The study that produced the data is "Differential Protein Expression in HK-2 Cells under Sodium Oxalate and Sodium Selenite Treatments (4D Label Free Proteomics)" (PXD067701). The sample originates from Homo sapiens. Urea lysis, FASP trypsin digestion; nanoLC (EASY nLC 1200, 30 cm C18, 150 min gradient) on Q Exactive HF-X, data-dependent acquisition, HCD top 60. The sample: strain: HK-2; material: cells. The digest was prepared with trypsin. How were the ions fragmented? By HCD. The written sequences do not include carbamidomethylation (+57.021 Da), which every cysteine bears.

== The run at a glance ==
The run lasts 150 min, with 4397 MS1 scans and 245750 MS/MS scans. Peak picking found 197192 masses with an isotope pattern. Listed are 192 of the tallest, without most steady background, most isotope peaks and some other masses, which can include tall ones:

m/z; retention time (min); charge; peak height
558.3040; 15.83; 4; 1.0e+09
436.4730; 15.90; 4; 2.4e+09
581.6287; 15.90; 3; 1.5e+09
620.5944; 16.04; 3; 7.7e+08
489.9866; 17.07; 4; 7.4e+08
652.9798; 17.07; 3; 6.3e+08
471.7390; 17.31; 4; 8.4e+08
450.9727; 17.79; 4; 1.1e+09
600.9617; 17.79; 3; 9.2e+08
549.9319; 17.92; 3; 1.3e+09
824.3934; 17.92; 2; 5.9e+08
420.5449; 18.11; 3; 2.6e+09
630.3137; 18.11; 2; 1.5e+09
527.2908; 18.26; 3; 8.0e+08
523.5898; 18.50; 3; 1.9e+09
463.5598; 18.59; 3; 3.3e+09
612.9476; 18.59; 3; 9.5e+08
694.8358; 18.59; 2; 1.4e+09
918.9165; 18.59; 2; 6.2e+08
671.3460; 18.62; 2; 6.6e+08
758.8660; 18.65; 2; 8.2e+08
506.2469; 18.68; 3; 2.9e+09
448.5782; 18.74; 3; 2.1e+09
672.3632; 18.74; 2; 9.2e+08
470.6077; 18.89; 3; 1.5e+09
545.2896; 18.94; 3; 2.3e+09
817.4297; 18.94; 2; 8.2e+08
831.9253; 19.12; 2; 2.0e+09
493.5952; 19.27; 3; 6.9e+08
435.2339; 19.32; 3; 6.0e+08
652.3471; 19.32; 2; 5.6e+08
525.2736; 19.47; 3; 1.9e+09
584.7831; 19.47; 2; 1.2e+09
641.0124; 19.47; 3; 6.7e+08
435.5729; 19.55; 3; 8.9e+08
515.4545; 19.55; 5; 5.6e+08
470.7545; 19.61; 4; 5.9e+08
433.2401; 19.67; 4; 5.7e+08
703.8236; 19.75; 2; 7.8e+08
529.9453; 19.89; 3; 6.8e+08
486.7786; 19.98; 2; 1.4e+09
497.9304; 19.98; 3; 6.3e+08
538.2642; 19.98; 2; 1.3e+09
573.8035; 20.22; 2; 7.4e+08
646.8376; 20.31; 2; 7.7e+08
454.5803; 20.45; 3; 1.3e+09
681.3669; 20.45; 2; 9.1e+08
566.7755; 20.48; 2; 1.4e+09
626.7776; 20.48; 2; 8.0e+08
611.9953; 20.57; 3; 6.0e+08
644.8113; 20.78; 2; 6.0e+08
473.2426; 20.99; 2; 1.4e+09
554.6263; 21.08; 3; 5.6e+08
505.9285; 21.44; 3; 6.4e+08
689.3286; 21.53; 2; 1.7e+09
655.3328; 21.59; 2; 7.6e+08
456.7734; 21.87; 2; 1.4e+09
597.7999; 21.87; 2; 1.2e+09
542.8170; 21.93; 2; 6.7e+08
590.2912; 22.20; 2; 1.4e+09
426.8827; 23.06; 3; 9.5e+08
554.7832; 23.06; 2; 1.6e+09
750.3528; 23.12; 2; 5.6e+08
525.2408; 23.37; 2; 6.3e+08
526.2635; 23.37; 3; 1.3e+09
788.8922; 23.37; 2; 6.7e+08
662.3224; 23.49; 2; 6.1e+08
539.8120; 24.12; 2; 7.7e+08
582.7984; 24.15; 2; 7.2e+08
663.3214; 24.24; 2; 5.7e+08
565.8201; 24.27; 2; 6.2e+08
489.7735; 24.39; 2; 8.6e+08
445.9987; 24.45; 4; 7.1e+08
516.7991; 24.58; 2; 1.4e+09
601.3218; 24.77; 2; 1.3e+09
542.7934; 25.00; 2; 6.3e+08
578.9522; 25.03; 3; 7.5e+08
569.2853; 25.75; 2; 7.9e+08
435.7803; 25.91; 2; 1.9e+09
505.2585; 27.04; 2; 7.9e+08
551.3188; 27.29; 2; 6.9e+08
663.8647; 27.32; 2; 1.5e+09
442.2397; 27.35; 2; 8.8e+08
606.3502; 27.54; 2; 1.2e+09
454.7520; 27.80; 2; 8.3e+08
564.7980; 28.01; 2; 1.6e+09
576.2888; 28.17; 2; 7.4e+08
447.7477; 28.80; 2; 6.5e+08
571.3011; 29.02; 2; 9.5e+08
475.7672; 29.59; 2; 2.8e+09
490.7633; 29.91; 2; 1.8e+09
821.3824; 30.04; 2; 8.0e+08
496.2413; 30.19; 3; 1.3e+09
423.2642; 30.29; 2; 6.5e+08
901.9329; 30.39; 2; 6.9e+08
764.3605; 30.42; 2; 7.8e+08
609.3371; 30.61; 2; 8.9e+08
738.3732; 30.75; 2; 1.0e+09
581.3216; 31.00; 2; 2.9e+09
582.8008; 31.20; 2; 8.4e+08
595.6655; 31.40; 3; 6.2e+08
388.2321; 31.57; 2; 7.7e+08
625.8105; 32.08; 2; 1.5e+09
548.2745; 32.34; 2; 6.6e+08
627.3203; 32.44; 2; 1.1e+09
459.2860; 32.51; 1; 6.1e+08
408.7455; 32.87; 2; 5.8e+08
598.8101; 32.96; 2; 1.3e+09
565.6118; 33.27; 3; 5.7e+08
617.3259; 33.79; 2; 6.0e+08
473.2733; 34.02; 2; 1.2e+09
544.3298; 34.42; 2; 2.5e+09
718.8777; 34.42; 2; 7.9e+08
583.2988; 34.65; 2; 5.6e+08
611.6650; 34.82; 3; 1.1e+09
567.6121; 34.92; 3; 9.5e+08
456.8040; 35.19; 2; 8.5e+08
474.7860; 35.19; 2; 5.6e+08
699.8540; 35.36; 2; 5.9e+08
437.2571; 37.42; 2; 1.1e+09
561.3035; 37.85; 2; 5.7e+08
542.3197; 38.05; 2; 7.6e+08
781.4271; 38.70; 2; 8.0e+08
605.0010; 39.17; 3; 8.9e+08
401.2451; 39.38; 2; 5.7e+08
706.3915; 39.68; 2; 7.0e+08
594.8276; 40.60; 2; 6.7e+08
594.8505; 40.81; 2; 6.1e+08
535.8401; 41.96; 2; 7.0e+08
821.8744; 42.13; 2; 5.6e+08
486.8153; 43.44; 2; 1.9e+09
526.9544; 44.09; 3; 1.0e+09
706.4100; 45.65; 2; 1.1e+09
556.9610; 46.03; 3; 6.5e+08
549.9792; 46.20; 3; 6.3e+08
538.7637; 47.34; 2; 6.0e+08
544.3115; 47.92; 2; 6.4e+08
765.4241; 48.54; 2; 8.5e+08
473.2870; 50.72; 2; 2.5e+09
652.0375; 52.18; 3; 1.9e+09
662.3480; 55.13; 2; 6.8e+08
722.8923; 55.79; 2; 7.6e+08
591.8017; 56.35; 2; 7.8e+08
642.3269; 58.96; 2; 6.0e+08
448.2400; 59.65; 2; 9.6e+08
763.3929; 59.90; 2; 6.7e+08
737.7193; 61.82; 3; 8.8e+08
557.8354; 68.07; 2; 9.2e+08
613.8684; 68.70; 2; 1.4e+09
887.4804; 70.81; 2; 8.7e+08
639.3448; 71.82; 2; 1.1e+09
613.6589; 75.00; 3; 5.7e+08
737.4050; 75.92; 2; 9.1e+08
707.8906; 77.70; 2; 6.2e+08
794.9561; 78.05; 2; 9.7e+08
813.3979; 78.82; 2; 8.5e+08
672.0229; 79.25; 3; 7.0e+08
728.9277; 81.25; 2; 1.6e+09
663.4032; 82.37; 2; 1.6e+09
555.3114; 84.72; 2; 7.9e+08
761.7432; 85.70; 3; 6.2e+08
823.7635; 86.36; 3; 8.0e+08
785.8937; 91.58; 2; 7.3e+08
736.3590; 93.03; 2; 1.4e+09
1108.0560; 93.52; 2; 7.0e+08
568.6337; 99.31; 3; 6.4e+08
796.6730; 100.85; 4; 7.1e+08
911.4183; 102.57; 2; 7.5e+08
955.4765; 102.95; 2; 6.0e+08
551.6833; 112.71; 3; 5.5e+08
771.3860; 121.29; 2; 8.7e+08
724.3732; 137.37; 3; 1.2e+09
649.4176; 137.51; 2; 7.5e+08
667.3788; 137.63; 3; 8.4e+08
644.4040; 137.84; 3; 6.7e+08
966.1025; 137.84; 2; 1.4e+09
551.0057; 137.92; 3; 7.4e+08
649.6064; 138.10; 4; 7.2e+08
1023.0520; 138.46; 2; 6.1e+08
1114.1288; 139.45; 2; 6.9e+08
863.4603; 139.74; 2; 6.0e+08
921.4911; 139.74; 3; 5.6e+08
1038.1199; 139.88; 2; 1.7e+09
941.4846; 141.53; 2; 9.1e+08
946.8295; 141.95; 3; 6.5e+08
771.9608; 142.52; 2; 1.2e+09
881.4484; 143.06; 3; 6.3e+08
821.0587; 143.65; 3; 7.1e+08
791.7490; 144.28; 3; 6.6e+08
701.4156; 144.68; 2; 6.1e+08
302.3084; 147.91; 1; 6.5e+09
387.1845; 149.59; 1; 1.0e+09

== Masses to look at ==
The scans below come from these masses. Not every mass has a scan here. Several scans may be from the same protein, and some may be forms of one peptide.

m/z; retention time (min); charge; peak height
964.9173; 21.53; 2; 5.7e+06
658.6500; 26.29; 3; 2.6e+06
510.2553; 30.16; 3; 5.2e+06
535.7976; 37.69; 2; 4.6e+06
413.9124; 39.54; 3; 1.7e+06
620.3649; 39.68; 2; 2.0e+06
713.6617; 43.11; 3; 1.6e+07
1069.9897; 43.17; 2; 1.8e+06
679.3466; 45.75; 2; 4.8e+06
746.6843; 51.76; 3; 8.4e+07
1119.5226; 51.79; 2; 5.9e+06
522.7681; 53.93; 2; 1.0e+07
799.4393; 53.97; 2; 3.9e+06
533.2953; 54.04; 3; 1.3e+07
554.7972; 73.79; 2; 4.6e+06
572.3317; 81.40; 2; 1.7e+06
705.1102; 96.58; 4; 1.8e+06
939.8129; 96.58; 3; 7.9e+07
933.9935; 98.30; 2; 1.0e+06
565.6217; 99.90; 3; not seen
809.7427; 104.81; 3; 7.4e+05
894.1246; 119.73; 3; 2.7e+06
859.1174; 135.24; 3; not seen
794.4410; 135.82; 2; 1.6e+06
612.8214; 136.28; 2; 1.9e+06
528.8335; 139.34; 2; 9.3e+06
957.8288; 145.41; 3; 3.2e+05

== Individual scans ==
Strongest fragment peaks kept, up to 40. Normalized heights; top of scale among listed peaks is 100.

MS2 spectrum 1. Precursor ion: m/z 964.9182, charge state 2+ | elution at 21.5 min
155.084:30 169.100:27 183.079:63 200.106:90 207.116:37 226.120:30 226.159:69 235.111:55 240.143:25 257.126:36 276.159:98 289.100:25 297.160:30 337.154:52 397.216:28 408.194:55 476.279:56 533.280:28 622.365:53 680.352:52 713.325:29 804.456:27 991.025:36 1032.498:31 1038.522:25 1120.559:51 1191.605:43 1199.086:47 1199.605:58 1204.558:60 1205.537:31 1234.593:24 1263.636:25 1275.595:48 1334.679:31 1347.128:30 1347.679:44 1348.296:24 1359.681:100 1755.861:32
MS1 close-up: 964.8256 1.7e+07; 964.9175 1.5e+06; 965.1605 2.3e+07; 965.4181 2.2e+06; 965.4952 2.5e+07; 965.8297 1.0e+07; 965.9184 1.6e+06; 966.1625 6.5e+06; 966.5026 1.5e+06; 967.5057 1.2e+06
Identified fragments: y10 at 1032.498; y12 +GD at 1204.558; y13 +A at 1275.595; b2 +SF at 235.111; a2 at 207.116
Call: SFMCQAGDFTNHNGTGGK
ID confidence: tentative
Also possible: nothing close
Protein: Peptidyl-prolyl cis-trans isomerase F, mitochondrial (PPIF, P30405), if the peptide is right

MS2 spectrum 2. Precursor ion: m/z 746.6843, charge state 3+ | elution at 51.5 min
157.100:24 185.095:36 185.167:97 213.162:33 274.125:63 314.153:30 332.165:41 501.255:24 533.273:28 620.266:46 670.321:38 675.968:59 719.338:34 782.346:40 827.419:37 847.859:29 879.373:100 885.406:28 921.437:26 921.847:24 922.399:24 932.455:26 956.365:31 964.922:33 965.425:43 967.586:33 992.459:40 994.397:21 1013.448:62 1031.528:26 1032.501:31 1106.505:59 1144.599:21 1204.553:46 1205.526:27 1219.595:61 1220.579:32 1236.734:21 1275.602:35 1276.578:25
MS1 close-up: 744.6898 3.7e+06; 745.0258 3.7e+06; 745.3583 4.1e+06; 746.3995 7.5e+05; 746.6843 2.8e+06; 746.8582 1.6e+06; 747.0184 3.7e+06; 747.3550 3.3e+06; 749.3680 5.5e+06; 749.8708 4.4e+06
Identified fragments: y6 at 533.273; y7 +H at 670.321; y10 +FTN at 1032.501; y12 +GD at 1204.553; y13 +A at 1275.602; y15^2+ +CQ at 782.346; y16^2+ +M at 847.859; y18^2+ +SF at 964.922; y19^2+ +P at 1013.448; y19^3+ at 675.968; b2 +VI at 213.162; a2 at 185.167; PSF-18 internal at 314.153; PSF internal at 332.165; y18^2+ 13C at 965.425
Call: VIPSFMCQAGDFTNHNGTGGK
ID confidence: good
Also possible: nothing close
Protein: Peptidyl-prolyl cis-trans isomerase F, mitochondrial (PPIF, P30405)
Likely also present: LCLNICVGESGDR, charge 2, m/z 746.86; its peaks: b2 at 274.125; b4 at 501.255; y7 at 719.338; y8 at 879.373; y9 at 992.459; y10 at 1106.505; y11 at 1219.595

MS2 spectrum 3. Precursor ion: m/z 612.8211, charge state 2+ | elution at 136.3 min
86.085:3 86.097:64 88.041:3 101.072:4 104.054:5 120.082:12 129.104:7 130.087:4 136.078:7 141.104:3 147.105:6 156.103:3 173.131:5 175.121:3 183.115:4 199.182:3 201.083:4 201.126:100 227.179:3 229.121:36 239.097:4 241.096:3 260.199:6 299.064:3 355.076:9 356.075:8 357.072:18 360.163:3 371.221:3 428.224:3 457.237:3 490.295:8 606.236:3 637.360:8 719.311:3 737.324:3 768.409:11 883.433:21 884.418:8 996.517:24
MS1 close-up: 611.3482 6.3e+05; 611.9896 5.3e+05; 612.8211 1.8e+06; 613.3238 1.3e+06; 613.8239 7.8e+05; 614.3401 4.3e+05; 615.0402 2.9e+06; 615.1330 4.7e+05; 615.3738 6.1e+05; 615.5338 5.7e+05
Identified fragments: y2 +IK at 260.199; y4 +TE at 490.295; y5 +F at 637.360; y6 +M at 768.409; y7 +D at 883.433; y8 +L at 996.517; b2 +DI at 229.121; b4 +LD at 457.237; y1-18 at 129.104; y1-17 at 130.087; a1 at 88.041; a2 at 201.126; IL-28 internal at 199.182; IL internal at 227.179; LDM internal at 360.163; Imm-L/I at 86.097; Imm-M at 104.054; Imm-F at 120.082
Call: DILDMFTEIK
ID confidence: firm
Also possible: nothing close
Protein: Adenylosuccinate synthetase isozyme 2 (ADSS2, P30520)

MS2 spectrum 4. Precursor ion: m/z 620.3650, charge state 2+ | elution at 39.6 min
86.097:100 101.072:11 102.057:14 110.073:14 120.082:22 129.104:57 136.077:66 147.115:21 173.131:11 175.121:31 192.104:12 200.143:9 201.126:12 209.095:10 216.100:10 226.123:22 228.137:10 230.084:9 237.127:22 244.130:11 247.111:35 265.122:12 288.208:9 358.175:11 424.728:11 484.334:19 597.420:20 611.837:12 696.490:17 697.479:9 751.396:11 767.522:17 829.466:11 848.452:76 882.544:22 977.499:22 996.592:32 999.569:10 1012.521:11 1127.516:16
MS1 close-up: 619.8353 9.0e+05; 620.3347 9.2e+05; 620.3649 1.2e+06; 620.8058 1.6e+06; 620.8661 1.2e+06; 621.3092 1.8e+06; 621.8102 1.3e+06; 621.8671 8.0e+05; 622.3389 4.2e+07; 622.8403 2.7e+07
Identified fragments: y1 +R at 175.121; y4 +PLV at 484.334; y5 +L at 597.420; y6 +V at 696.490; y7 +A at 767.522; y8 +D at 882.544; y9 +N at 996.592; b2 +DK at 244.130; b3 +N at 358.175; b2-18 at 226.123; p-17^2+ at 611.837; Imm-L/I at 86.097
Call: DKNDAVLPLVR
ID confidence: firm
Also possible: nothing close
Protein: Ras GTPase-activating protein 2 (RASA2, Q15283)

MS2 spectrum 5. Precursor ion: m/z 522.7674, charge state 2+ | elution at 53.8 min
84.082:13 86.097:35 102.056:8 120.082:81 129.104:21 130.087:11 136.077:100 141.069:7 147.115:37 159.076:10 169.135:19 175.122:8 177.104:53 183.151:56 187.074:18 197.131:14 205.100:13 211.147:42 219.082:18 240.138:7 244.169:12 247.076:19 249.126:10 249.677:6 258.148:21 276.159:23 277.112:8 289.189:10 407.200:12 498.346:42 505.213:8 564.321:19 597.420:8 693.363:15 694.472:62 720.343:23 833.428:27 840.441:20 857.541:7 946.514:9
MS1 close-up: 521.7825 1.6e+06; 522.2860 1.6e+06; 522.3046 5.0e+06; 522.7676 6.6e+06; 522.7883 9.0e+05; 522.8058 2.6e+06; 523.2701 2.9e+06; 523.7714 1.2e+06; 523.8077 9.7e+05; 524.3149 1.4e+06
Identified fragments: y1 +K at 147.115; y3 +AA at 289.189; y5 +FQ at 564.321; y6 +E at 693.363; y7 +F at 840.441; b2 +GF at 205.100; y1-18 at 129.104; y1-17 at 130.087; a2 at 177.104; Imm-K-17 at 84.082; Imm-E at 102.056; Imm-F at 120.082
Call: GFFEFQAAK
ID confidence: firm
Also possible: nothing close
Protein: Leucine--tRNA ligase, cytoplasmic (LARS1, Q9P2J5)

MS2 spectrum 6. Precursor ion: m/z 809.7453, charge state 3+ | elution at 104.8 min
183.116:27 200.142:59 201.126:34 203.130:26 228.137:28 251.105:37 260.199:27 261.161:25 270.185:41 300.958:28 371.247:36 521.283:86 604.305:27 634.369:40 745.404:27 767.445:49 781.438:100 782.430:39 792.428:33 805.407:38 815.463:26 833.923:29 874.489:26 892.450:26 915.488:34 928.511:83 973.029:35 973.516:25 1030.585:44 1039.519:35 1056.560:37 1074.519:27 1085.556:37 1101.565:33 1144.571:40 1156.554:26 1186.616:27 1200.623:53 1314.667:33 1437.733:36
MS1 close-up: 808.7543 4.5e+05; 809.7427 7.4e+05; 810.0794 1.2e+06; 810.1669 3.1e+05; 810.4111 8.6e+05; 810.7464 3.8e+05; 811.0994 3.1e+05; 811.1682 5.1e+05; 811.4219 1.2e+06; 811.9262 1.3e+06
Identified fragments: y2 +IK at 260.199; y4 +CT at 521.283; y5 +I at 634.369; y6 +F at 781.438; y7 +F at 928.511; y8 +Q at 1056.560; y10 +GS at 1200.623; y11 +N at 1314.667; b3 +GVL at 270.185; y14-17^2+ at 805.407
Call: GVLSMANAGPNTNGSQFFICTIK
ID confidence: good
Also possible: nothing close
Protein: Peptidyl-prolyl cis-trans isomerase F, mitochondrial (PPIF, P30405)

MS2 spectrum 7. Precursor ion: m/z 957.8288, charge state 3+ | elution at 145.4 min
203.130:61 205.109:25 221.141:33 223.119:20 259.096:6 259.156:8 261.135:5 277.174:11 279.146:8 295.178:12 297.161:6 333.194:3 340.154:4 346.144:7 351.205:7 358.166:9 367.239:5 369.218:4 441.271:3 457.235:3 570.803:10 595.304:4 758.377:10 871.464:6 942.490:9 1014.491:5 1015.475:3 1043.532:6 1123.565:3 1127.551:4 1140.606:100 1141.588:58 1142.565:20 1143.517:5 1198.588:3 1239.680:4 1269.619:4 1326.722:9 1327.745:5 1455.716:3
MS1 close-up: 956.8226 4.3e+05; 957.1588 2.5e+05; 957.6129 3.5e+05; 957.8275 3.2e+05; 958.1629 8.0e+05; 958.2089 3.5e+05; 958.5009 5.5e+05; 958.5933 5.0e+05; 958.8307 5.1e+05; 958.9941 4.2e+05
Identified fragments: y4 at 595.304; y5 +Y at 758.377; y6 +I at 871.464; y7 +A at 942.490; y8 +T at 1043.532; y9 +P at 1140.606; y9^2+ at 570.803; y10 +V at 1239.680; y11 +S at 1326.722; y12 +E at 1455.716; b2 +EE at 259.096; b3 +V at 358.166; b4 +V at 457.235; b10 at 1014.491; b11 +I at 1127.551; b12 +A at 1198.588; b13 +A at 1269.619; y9-17 at 1123.565; b3-18 at 340.154; VPTA internal at 369.218
Call: EEVVSELGNGIAAFESVPTAIYCFLR
ID confidence: firm
Also possible: nothing close
Protein: ADP-ribosylhydrolase ARH3 (ADPRS, Q9NX46)

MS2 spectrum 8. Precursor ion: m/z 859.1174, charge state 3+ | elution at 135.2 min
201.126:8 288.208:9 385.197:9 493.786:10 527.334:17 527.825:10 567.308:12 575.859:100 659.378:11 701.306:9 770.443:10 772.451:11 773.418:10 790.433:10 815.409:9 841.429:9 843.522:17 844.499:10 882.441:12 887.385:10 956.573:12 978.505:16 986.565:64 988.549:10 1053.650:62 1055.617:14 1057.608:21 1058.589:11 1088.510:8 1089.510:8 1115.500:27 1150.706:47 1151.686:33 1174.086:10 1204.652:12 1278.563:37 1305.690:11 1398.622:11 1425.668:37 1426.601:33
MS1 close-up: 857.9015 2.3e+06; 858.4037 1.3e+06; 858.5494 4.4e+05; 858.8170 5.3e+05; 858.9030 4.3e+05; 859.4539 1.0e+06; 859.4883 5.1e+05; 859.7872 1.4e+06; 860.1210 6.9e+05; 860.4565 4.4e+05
Identified fragments: y5 at 659.378; y7 +AI at 843.522; y8 +L at 956.573; y9 +P at 1053.650; y9^2+ at 527.334; y10 +P at 1150.706; y10^2+ at 575.859; b6 at 701.306; b7 +W at 887.385; b9 +LD at 1115.500; b10 +Y at 1278.563
Call: FSEAEHWLDYFPPLAIQDLKR
ID confidence: good
Also possible: nothing close
Protein: Leucine--tRNA ligase, cytoplasmic (LARS1, Q9P2J5)

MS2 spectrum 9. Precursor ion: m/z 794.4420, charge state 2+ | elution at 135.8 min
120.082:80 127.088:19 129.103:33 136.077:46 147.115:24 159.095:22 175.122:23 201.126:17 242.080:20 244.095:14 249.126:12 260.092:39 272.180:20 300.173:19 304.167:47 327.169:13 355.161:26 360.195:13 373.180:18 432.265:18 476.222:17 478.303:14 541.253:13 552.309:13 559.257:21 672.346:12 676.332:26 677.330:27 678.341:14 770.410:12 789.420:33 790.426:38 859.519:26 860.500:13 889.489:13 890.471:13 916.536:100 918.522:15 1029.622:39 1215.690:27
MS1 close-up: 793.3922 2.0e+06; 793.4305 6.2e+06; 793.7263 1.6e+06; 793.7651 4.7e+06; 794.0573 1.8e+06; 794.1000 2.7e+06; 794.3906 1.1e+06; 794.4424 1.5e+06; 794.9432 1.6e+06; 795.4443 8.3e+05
Identified fragments: y1 +K at 147.115; y4 +LAF at 478.303; y8 at 859.519; y9 +G at 916.536; y10 +L at 1029.622; y11 +W at 1215.690; b3 +DGS at 260.092; b4 +I at 373.180; b5 +W at 559.257; b6 +L at 672.346; y1-18 at 129.103; b3-18 at 242.080; b4-18 at 355.161; b5-18 at 541.253; SI internal at 201.126; IW-28 internal at 272.180; IW internal at 300.173; Imm-F at 120.082; Imm-W at 159.095
Call: DGSIWLGPNAVLAFK
ID confidence: firm
Also possible: nothing close
Protein: L-2-hydroxyglutarate dehydrogenase, mitochondrial (L2HGDH, Q9H9P8)

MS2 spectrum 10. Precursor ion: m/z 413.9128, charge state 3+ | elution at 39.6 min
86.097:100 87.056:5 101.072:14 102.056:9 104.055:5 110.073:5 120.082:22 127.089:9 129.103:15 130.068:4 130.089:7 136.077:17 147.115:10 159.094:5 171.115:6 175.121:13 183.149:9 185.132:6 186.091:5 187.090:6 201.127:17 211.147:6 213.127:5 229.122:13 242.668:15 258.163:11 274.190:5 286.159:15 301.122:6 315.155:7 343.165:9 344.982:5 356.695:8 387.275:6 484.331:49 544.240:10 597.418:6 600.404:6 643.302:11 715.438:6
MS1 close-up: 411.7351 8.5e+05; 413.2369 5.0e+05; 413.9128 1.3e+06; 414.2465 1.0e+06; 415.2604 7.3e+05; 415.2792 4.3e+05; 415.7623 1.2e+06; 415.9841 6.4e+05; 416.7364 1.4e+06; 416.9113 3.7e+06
Same neutral mass as scan 4, at another charge and at about the same time. Shared peaks include scan 4's y1, y4 and y5.
Identified fragments: y1 +R at 175.121; y2 +V at 274.190; y3 +L at 387.275; y4 +P at 484.331; y4^2+ at 242.668; y5 +L at 597.418; b5 at 544.240; b6 +V at 643.302; AV internal at 171.115; LP-28 internal at 183.149; LP internal at 211.147; Imm-L/I at 86.097; Imm-N at 87.056
Call: DKNDAVLPLVR
ID confidence: firm
Also possible: nothing close
Protein: Ras GTPase-activating protein 2 (RASA2, Q15283)

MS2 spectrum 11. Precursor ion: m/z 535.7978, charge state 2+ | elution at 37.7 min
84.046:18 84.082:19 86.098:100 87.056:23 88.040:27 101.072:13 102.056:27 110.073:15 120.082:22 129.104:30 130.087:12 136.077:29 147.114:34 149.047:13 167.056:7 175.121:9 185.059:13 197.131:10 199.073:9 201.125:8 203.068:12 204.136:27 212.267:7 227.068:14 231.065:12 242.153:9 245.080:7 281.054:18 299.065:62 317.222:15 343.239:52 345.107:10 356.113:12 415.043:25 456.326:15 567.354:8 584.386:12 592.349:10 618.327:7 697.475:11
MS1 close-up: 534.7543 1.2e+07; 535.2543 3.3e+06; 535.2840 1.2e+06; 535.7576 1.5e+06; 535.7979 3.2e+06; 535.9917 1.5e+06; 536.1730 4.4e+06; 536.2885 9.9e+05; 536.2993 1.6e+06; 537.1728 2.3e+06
Identified fragments: y1 +K at 147.114; y3 +PV at 343.239; y4 +I at 456.326; y5 +Q at 584.386; y6 +L at 697.475; b2 +ED at 245.080; y1-18 at 129.104; y1-17 at 130.087; y5-17 at 567.354; b2-18 at 227.068; b3-18 at 356.113; a1 at 102.056; Imm-E-18 at 84.046; Imm-K-17 at 84.082; Imm-L/I at 86.098; Imm-D at 88.040; Imm-Q at 101.072
Call: EDELQIPVK
ID confidence: firm
Also possible: nothing close
Protein: Adenylosuccinate synthetase isozyme 2 (ADSS2, P30520)

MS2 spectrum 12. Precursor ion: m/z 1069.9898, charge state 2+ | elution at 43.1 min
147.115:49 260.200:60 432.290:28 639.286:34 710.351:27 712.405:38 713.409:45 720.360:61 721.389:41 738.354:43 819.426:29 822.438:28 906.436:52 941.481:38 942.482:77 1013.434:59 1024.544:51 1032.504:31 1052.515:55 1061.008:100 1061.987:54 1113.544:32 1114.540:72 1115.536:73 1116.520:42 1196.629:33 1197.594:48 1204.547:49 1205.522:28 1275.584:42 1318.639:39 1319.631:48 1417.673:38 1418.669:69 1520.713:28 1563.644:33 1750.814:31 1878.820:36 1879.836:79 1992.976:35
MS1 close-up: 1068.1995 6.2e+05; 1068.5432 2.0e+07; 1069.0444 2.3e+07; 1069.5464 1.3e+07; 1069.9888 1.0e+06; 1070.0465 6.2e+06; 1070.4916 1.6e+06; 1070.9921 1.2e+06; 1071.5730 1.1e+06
Compared with scan 2, the neutral mass is about 99.07 Da lighter. Recurring here: that scan's y10, y12, y13 and y19^2+.
Identified fragments: y1 +K at 147.115; y10 at 1032.504; y12 +GD at 1204.547; y13 +A at 1275.584; y15 +CQ at 1563.644; y19^2+ at 1013.434; b17 at 1878.820; b17 13C at 1879.836
Call: IPSFMCQAGDFTNHNGTGGK
ID confidence: good
Also possible: nothing close
Protein: Peptidyl-prolyl cis-trans isomerase F, mitochondrial (PPIF, P30405)

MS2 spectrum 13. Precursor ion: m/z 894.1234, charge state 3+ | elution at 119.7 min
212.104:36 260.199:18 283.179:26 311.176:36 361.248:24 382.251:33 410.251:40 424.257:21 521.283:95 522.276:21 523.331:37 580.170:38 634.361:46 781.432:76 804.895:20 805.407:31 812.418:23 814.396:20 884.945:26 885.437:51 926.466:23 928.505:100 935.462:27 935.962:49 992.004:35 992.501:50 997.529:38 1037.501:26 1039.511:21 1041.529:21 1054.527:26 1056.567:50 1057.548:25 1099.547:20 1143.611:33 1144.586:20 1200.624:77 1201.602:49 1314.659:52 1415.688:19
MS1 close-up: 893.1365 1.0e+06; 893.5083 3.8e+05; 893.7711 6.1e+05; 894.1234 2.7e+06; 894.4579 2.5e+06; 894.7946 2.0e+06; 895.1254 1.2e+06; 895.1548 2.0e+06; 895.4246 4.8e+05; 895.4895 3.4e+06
Relative to scan 6, the neutral mass is about 253.13 Da heavier. Shared peaks include that scan's y2, y4, y5, y6, y7, y8, y10 and y11. Moved by the same mass: that scan's b3 to 523.331 (b6 here).
Identified fragments: y2 +IK at 260.199; y3 +T at 361.248; y4 +C at 521.283; y5 +I at 634.361; y6 +F at 781.432; y7 +F at 928.505; y8 +Q at 1056.567; y9 +S at 1143.611; y10 +G at 1200.624; y11 +N at 1314.659; y12 +T at 1415.688; b4 at 311.176; b5 +V at 410.251; b6 +L at 523.331; b9 +SMA at 812.418; b10 +N at 926.466; b11 +A at 997.529; b12 +G at 1054.527; y8-17 at 1039.511; y14-18^2+ at 804.895; y14-17^2+ at 805.407; b12-17 at 1037.501; a4 at 283.179; a5 at 382.251; PN internal at 212.104
Call: VGPGVLSMANAGPNTNGSQFFICTIK
ID confidence: firm
Also possible: nothing close
Protein: Peptidyl-prolyl cis-trans isomerase F, mitochondrial (PPIF, P30405)

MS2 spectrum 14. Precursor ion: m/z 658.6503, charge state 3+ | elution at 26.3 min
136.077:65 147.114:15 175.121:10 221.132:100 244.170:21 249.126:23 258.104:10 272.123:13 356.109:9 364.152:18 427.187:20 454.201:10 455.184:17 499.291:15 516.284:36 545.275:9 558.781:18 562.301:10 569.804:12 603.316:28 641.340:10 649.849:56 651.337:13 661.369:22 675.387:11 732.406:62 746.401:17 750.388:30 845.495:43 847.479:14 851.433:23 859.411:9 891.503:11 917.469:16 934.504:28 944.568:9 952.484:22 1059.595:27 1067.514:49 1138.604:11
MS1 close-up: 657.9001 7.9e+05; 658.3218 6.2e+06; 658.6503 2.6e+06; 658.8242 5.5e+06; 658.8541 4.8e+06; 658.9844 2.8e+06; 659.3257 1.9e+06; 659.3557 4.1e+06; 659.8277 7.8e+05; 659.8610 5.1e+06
Identified fragments: y1 +K at 147.114; y11 at 1138.604; y11^2+ at 569.804; y12^2+ +Y at 651.337; Imm-Y at 136.077
Call: YGYSMAYGPAQHAISTEK
ID confidence: tentative
Also possible: nothing close
Protein: 14 kDa phosphohistidine phosphatase (PHPT1, Q9NRX4), if the peptide is right

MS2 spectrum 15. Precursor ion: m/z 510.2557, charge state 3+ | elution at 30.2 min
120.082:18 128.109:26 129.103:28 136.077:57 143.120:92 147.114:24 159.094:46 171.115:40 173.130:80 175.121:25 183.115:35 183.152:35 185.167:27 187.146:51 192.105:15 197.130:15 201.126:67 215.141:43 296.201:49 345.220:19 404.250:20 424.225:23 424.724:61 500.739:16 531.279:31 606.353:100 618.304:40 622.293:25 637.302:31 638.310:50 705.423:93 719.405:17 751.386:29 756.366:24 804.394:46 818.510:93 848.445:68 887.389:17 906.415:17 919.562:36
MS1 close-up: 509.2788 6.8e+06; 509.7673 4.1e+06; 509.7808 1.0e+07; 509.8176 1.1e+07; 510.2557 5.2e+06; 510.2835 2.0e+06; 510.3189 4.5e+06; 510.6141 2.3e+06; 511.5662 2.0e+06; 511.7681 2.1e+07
Identified fragments: y1 +R at 175.121; y7 at 887.389; y8^2+ +L at 500.739; y10^2+ +GW at 622.293; Imm-W at 159.094
Call: ATLGWLQEHACSR
ID confidence: tentative
Also possible: GLYHFCLYWNR - speculative
More than one sequence is compatible with the scan.
Protein: Leucine--tRNA ligase, cytoplasmic (LARS1, Q9P2J5), if the peptide is right

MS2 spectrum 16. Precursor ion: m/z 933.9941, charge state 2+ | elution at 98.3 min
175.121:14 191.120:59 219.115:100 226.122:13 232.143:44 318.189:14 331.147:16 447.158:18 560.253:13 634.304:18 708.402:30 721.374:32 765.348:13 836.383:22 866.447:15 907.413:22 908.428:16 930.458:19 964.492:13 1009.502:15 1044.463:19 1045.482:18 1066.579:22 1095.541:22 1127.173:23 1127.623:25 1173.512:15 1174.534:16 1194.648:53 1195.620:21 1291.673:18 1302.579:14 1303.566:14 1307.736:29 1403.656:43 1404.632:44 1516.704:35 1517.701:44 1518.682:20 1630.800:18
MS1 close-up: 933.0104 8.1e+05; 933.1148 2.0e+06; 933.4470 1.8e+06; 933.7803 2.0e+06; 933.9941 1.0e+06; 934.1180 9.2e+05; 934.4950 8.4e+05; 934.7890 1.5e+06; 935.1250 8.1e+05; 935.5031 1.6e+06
Identified fragments: y6 at 708.402; y8 +SA at 866.447; y10 +SL at 1066.579; y12 +GA at 1194.648; y13 +L at 1307.736; b4 at 447.158; b5 +I at 560.253
Call: MGEEILGASLSAPLTSYK
ID confidence: good
Also possible: nothing close
Protein: Leucine--tRNA ligase, cytoplasmic (LARS1, Q9P2J5)

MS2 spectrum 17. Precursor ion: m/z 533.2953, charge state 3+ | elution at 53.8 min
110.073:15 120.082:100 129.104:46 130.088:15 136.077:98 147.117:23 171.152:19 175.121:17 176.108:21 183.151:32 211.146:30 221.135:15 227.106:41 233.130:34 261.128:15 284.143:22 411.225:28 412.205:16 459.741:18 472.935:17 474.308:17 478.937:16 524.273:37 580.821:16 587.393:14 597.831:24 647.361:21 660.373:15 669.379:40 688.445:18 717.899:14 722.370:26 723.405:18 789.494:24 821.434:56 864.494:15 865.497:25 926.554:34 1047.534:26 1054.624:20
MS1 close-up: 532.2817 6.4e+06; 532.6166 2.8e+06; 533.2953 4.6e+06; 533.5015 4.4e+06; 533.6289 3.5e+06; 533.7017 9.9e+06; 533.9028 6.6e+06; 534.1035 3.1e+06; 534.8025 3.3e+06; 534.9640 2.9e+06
Identified fragments: y1 +R at 175.121; y4 +SVL at 474.308; y5 +L at 587.393; y6 +T at 688.445; y7 +T at 789.494; y8 +H at 926.554; y9 +Q at 1054.624; y11^2+ +PW at 669.379; y12^2+ +P at 717.899; y12^3+ at 478.937; b2 +YP at 261.128; y11-18^2+ at 660.373; a2 at 233.130; PWQ internal at 412.205; Imm-H at 110.073; Imm-Y at 136.077
Call: YPPWQHTTLSVLR
ID confidence: firm
Also possible: nothing close
Protein: Leucine--tRNA ligase, cytoplasmic (LARS1, Q9P2J5)

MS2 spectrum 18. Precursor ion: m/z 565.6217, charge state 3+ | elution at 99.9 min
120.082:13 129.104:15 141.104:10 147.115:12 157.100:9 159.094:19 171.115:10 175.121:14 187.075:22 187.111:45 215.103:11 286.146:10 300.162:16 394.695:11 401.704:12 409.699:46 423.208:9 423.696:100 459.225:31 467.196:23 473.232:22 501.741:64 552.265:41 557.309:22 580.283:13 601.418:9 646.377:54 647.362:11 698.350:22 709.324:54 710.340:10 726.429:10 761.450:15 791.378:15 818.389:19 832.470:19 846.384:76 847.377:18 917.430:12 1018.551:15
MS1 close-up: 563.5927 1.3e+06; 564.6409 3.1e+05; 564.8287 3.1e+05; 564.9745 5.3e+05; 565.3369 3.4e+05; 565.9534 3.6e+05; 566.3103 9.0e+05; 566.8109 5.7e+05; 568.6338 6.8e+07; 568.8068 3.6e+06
Identified fragments: none
Call: unknown

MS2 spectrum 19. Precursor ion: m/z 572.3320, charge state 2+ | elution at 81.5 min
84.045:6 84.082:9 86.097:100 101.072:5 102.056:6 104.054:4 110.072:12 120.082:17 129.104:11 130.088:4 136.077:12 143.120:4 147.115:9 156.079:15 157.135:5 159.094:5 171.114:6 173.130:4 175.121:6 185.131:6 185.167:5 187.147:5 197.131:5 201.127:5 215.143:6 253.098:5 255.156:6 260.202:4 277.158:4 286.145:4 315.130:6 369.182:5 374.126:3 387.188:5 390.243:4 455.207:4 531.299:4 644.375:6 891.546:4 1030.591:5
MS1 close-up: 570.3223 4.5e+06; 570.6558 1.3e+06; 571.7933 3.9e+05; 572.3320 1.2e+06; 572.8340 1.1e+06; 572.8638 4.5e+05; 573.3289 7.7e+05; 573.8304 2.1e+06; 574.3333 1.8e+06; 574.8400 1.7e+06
Identified fragments: y1 +H at 156.079; y4 +YLV at 531.299; y5 +I at 644.375; b2 +IG at 171.114; b3 +D at 286.145; b4 +T at 387.188; b4-18 at 369.182; a2 at 143.120; TI-28 internal at 187.147; TI-18 internal at 197.131; TI internal at 215.143; IY internal at 277.158; IIY internal at 390.243; Imm-L/I at 86.097; Imm-H at 110.072; Imm-Y at 136.077
Call: IGDTIIYLVH
ID confidence: firm
Also possible: nothing close
Protein: Leucine--tRNA ligase, cytoplasmic (LARS1, Q9P2J5)

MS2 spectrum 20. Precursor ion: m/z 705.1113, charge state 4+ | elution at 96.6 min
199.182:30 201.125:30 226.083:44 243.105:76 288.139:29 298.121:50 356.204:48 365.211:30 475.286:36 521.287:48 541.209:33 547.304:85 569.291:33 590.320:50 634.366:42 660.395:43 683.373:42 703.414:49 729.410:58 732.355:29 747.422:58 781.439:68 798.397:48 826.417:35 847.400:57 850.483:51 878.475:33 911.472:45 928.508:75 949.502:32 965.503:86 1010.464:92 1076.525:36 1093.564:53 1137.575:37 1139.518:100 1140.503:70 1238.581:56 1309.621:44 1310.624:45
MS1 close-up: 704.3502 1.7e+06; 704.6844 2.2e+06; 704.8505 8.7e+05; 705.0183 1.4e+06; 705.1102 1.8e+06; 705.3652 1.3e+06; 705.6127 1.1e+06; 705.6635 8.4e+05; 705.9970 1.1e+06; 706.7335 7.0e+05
Against scan 13, this peptide measures about 137.07 Da heavier. Shared peaks include that scan's y5, y6 and y7. Shifted by that mass: that scan's b6 to 660.395 (b7 here), b9 to 949.502 (b10 here).
Identified fragments: y5 at 634.366; y6 +F at 781.439; y7 +F at 928.508; b6 at 547.304; b7 +L at 660.395; b8 +S at 747.422; b10 +MA at 949.502; y7-17 at 911.472; b8-18 at 729.410; b8-18^2+ at 365.211
Call: HVGPGVLSMANAGPNTNGSQFFICTIK
ID confidence: good
Also possible: nothing close
Protein: Peptidyl-prolyl cis-trans isomerase F, mitochondrial (PPIF, P30405)

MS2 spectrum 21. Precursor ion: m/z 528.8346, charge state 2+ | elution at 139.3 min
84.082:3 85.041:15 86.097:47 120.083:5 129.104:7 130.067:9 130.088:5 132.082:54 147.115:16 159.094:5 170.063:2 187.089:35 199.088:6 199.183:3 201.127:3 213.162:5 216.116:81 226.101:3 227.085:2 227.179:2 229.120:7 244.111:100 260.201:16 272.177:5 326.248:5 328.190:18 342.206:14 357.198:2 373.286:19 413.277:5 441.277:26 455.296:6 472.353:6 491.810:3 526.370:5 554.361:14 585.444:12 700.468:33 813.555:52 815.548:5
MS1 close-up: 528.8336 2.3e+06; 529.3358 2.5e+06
Identified fragments: y1 +K at 147.115; y2 +L at 260.201; y3 +L at 373.286; y4 +V at 472.353; y5 +L at 585.444; y6 +D at 700.468; y7 +L at 813.555; b2 +GW at 244.111; b3 +L at 357.198; y1-18 at 129.104; y1-17 at 130.088; y8-17^2+ at 491.810; b2-18 at 226.101; a2 at 216.116; LL-28 internal at 199.183; LD-28 internal at 201.127; LV internal at 213.162; LL internal at 227.179; LD internal at 229.120; LVL internal at 326.248; DLV internal at 328.190; LDL internal at 342.206; LDLV internal at 441.277; Imm-K-17 at 84.082; Imm-L/I at 86.097; Imm-W at 159.094
Call: GWLDLVLLK
ID confidence: firm
Also possible: nothing close
Protein: Adenylosuccinate synthetase isozyme 2 (ADSS2, P30520)

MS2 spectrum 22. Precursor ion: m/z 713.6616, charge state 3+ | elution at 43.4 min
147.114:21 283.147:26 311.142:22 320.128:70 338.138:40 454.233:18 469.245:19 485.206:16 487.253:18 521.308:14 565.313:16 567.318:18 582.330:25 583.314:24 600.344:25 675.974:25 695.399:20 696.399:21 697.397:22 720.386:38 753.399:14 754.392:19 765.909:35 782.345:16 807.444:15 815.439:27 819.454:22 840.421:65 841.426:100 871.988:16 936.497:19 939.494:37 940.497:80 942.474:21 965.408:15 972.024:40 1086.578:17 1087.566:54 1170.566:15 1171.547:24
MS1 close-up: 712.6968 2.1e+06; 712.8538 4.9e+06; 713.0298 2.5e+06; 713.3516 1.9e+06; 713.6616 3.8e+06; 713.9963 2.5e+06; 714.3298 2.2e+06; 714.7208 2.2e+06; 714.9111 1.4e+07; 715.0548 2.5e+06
Identified fragments: y1 +K at 147.114; y15^2+ at 782.345
Call: IPSFMCQAGDFTNHNGTGGK
ID confidence: tentative
Also possible: nothing close
Protein: Peptidyl-prolyl cis-trans isomerase F, mitochondrial (PPIF, P30405), if the peptide is right

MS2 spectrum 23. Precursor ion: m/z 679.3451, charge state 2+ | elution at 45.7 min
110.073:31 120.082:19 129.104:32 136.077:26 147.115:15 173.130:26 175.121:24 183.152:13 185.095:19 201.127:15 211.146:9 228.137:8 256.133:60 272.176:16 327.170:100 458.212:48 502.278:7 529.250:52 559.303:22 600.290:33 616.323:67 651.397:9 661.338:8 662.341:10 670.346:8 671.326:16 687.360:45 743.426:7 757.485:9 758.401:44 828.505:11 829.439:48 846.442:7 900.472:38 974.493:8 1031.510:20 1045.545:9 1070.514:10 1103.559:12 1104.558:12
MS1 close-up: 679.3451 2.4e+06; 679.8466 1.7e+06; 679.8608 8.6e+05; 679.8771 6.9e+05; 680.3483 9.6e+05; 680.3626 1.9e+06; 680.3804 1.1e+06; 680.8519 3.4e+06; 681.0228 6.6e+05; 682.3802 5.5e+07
Identified fragments: y1 +R at 175.121; y6 at 502.278; y7 +G at 559.303; y8 +G at 616.323; y9 +A at 687.360; y10 +A at 758.401; y11 +A at 829.439; y12 +A at 900.472; y13 +M at 1031.510; b2 +[+42.0106]-AA at 185.095; b3 +A at 256.133; b4 +A at 327.170; b5 +M at 458.212; b6 +A at 529.250; b7 +A at 600.290; b8 +A at 671.326; a3 at 228.137; p-18^2+ at 670.346
Call: [+42.0106]-AAAAMAAAAGGGAGAAR
ID confidence: firm
Also possible: nothing close
Protein: ADP-ribosylhydrolase ARH3 (ADPRS, Q9NX46)

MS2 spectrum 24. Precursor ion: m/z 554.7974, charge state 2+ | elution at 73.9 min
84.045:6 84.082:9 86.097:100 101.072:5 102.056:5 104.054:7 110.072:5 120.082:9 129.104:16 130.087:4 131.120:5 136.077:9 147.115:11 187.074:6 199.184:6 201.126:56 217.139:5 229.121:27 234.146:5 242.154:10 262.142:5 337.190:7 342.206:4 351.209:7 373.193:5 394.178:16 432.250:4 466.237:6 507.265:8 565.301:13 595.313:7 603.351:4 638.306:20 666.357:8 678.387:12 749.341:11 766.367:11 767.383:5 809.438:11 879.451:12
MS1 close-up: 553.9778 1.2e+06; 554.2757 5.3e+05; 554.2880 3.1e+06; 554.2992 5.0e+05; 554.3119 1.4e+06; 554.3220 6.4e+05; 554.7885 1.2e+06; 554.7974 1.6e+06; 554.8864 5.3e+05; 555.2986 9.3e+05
Identified fragments: y1 +K at 147.115; y3 +GF at 351.209; y4 +D at 466.237; y5 +V at 565.301; y6 +L at 678.387; y7 +M at 809.438; b2 +EG at 187.074; y1-18 at 129.104; y1-17 at 130.087; a1 at 102.056; Imm-E-18 at 84.045; Imm-K-17 at 84.082; Imm-L/I at 86.097; Imm-M at 104.054; Imm-F at 120.082
Call: EGIMLVDGFK
ID confidence: firm
Also possible: nothing close
Protein: Leucine--tRNA ligase, cytoplasmic (LARS1, Q9P2J5)

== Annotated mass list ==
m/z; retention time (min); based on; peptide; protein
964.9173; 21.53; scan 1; SFMCQAGDFTNHNGTGGK (only a guess); PPIF, if the peptide is right
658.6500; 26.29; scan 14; YGYSMAYGPAQHAISTEK (only a guess); PHPT1, if the peptide is right
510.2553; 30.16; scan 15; ATLGWLQEHACSR (uncertain); LARS1, if the peptide is right
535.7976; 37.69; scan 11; EDELQIPVK; ADSS2
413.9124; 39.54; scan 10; DKNDAVLPLVR; RASA2
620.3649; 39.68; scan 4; DKNDAVLPLVR; RASA2
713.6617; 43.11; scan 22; IPSFMCQAGDFTNHNGTGGK (only a guess); PPIF, if the peptide is right
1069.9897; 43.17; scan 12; IPSFMCQAGDFTNHNGTGGK; PPIF
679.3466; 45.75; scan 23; [+42.0106]-AAAAMAAAAGGGAGAAR; ADPRS
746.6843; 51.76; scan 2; VIPSFMCQAGDFTNHNGTGGK; PPIF
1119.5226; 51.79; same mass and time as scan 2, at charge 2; VIPSFMCQAGDFTNHNGTGGK; PPIF
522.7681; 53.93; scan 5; GFFEFQAAK; LARS1
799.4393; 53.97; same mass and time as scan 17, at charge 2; YPPWQHTTLSVLR; LARS1
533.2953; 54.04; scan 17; YPPWQHTTLSVLR; LARS1
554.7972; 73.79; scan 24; EGIMLVDGFK; LARS1
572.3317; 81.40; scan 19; IGDTIIYLVH; LARS1
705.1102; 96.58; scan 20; HVGPGVLSMANAGPNTNGSQFFICTIK; PPIF
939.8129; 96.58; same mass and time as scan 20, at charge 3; HVGPGVLSMANAGPNTNGSQFFICTIK; PPIF
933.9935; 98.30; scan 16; MGEEILGASLSAPLTSYK; LARS1
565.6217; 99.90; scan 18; unknown; -
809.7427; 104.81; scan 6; GVLSMANAGPNTNGSQFFICTIK; PPIF
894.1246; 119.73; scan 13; VGPGVLSMANAGPNTNGSQFFICTIK; PPIF
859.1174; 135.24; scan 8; FSEAEHWLDYFPPLAIQDLKR; LARS1
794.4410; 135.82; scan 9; DGSIWLGPNAVLAFK; L2HGDH
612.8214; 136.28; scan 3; DILDMFTEIK; ADSS2
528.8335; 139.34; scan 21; GWLDLVLLK; ADSS2
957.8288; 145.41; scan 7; EEVVSELGNGIAAFESVPTAIYCFLR; ADPRS

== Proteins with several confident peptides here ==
- Scans 2, 6, 12, 13 and 20: 5 peptides of Peptidyl-prolyl cis-trans isomerase F, mitochondrial (PPIF, P30405). These scans cover residues 98-118 and 134-160 of its 207 residues. Scans 1 and 22 may belong here too.
- Scans 3, 11 and 21: 3 peptides of Adenylosuccinate synthetase isozyme 2 (ADSS2, P30520). These scans cover residues 339-347, 364-373 and 433-441 of its 456 residues.
- Scans 5, 8, 16, 17, 19 and 24: 6 peptides of Leucine--tRNA ligase, cytoplasmic (LARS1, Q9P2J5). These scans cover residues 174-194, 353-370, 474-483, 824-832, 944-956 and 1167-1176 of its 1176 residues. Scan 15 may belong here too.
- Scans 7 and 23: 2 peptides of ADP-ribosylhydrolase ARH3 (ADPRS, Q9NX46). These scans cover residues 2-18 and 261-286 of its 363 residues.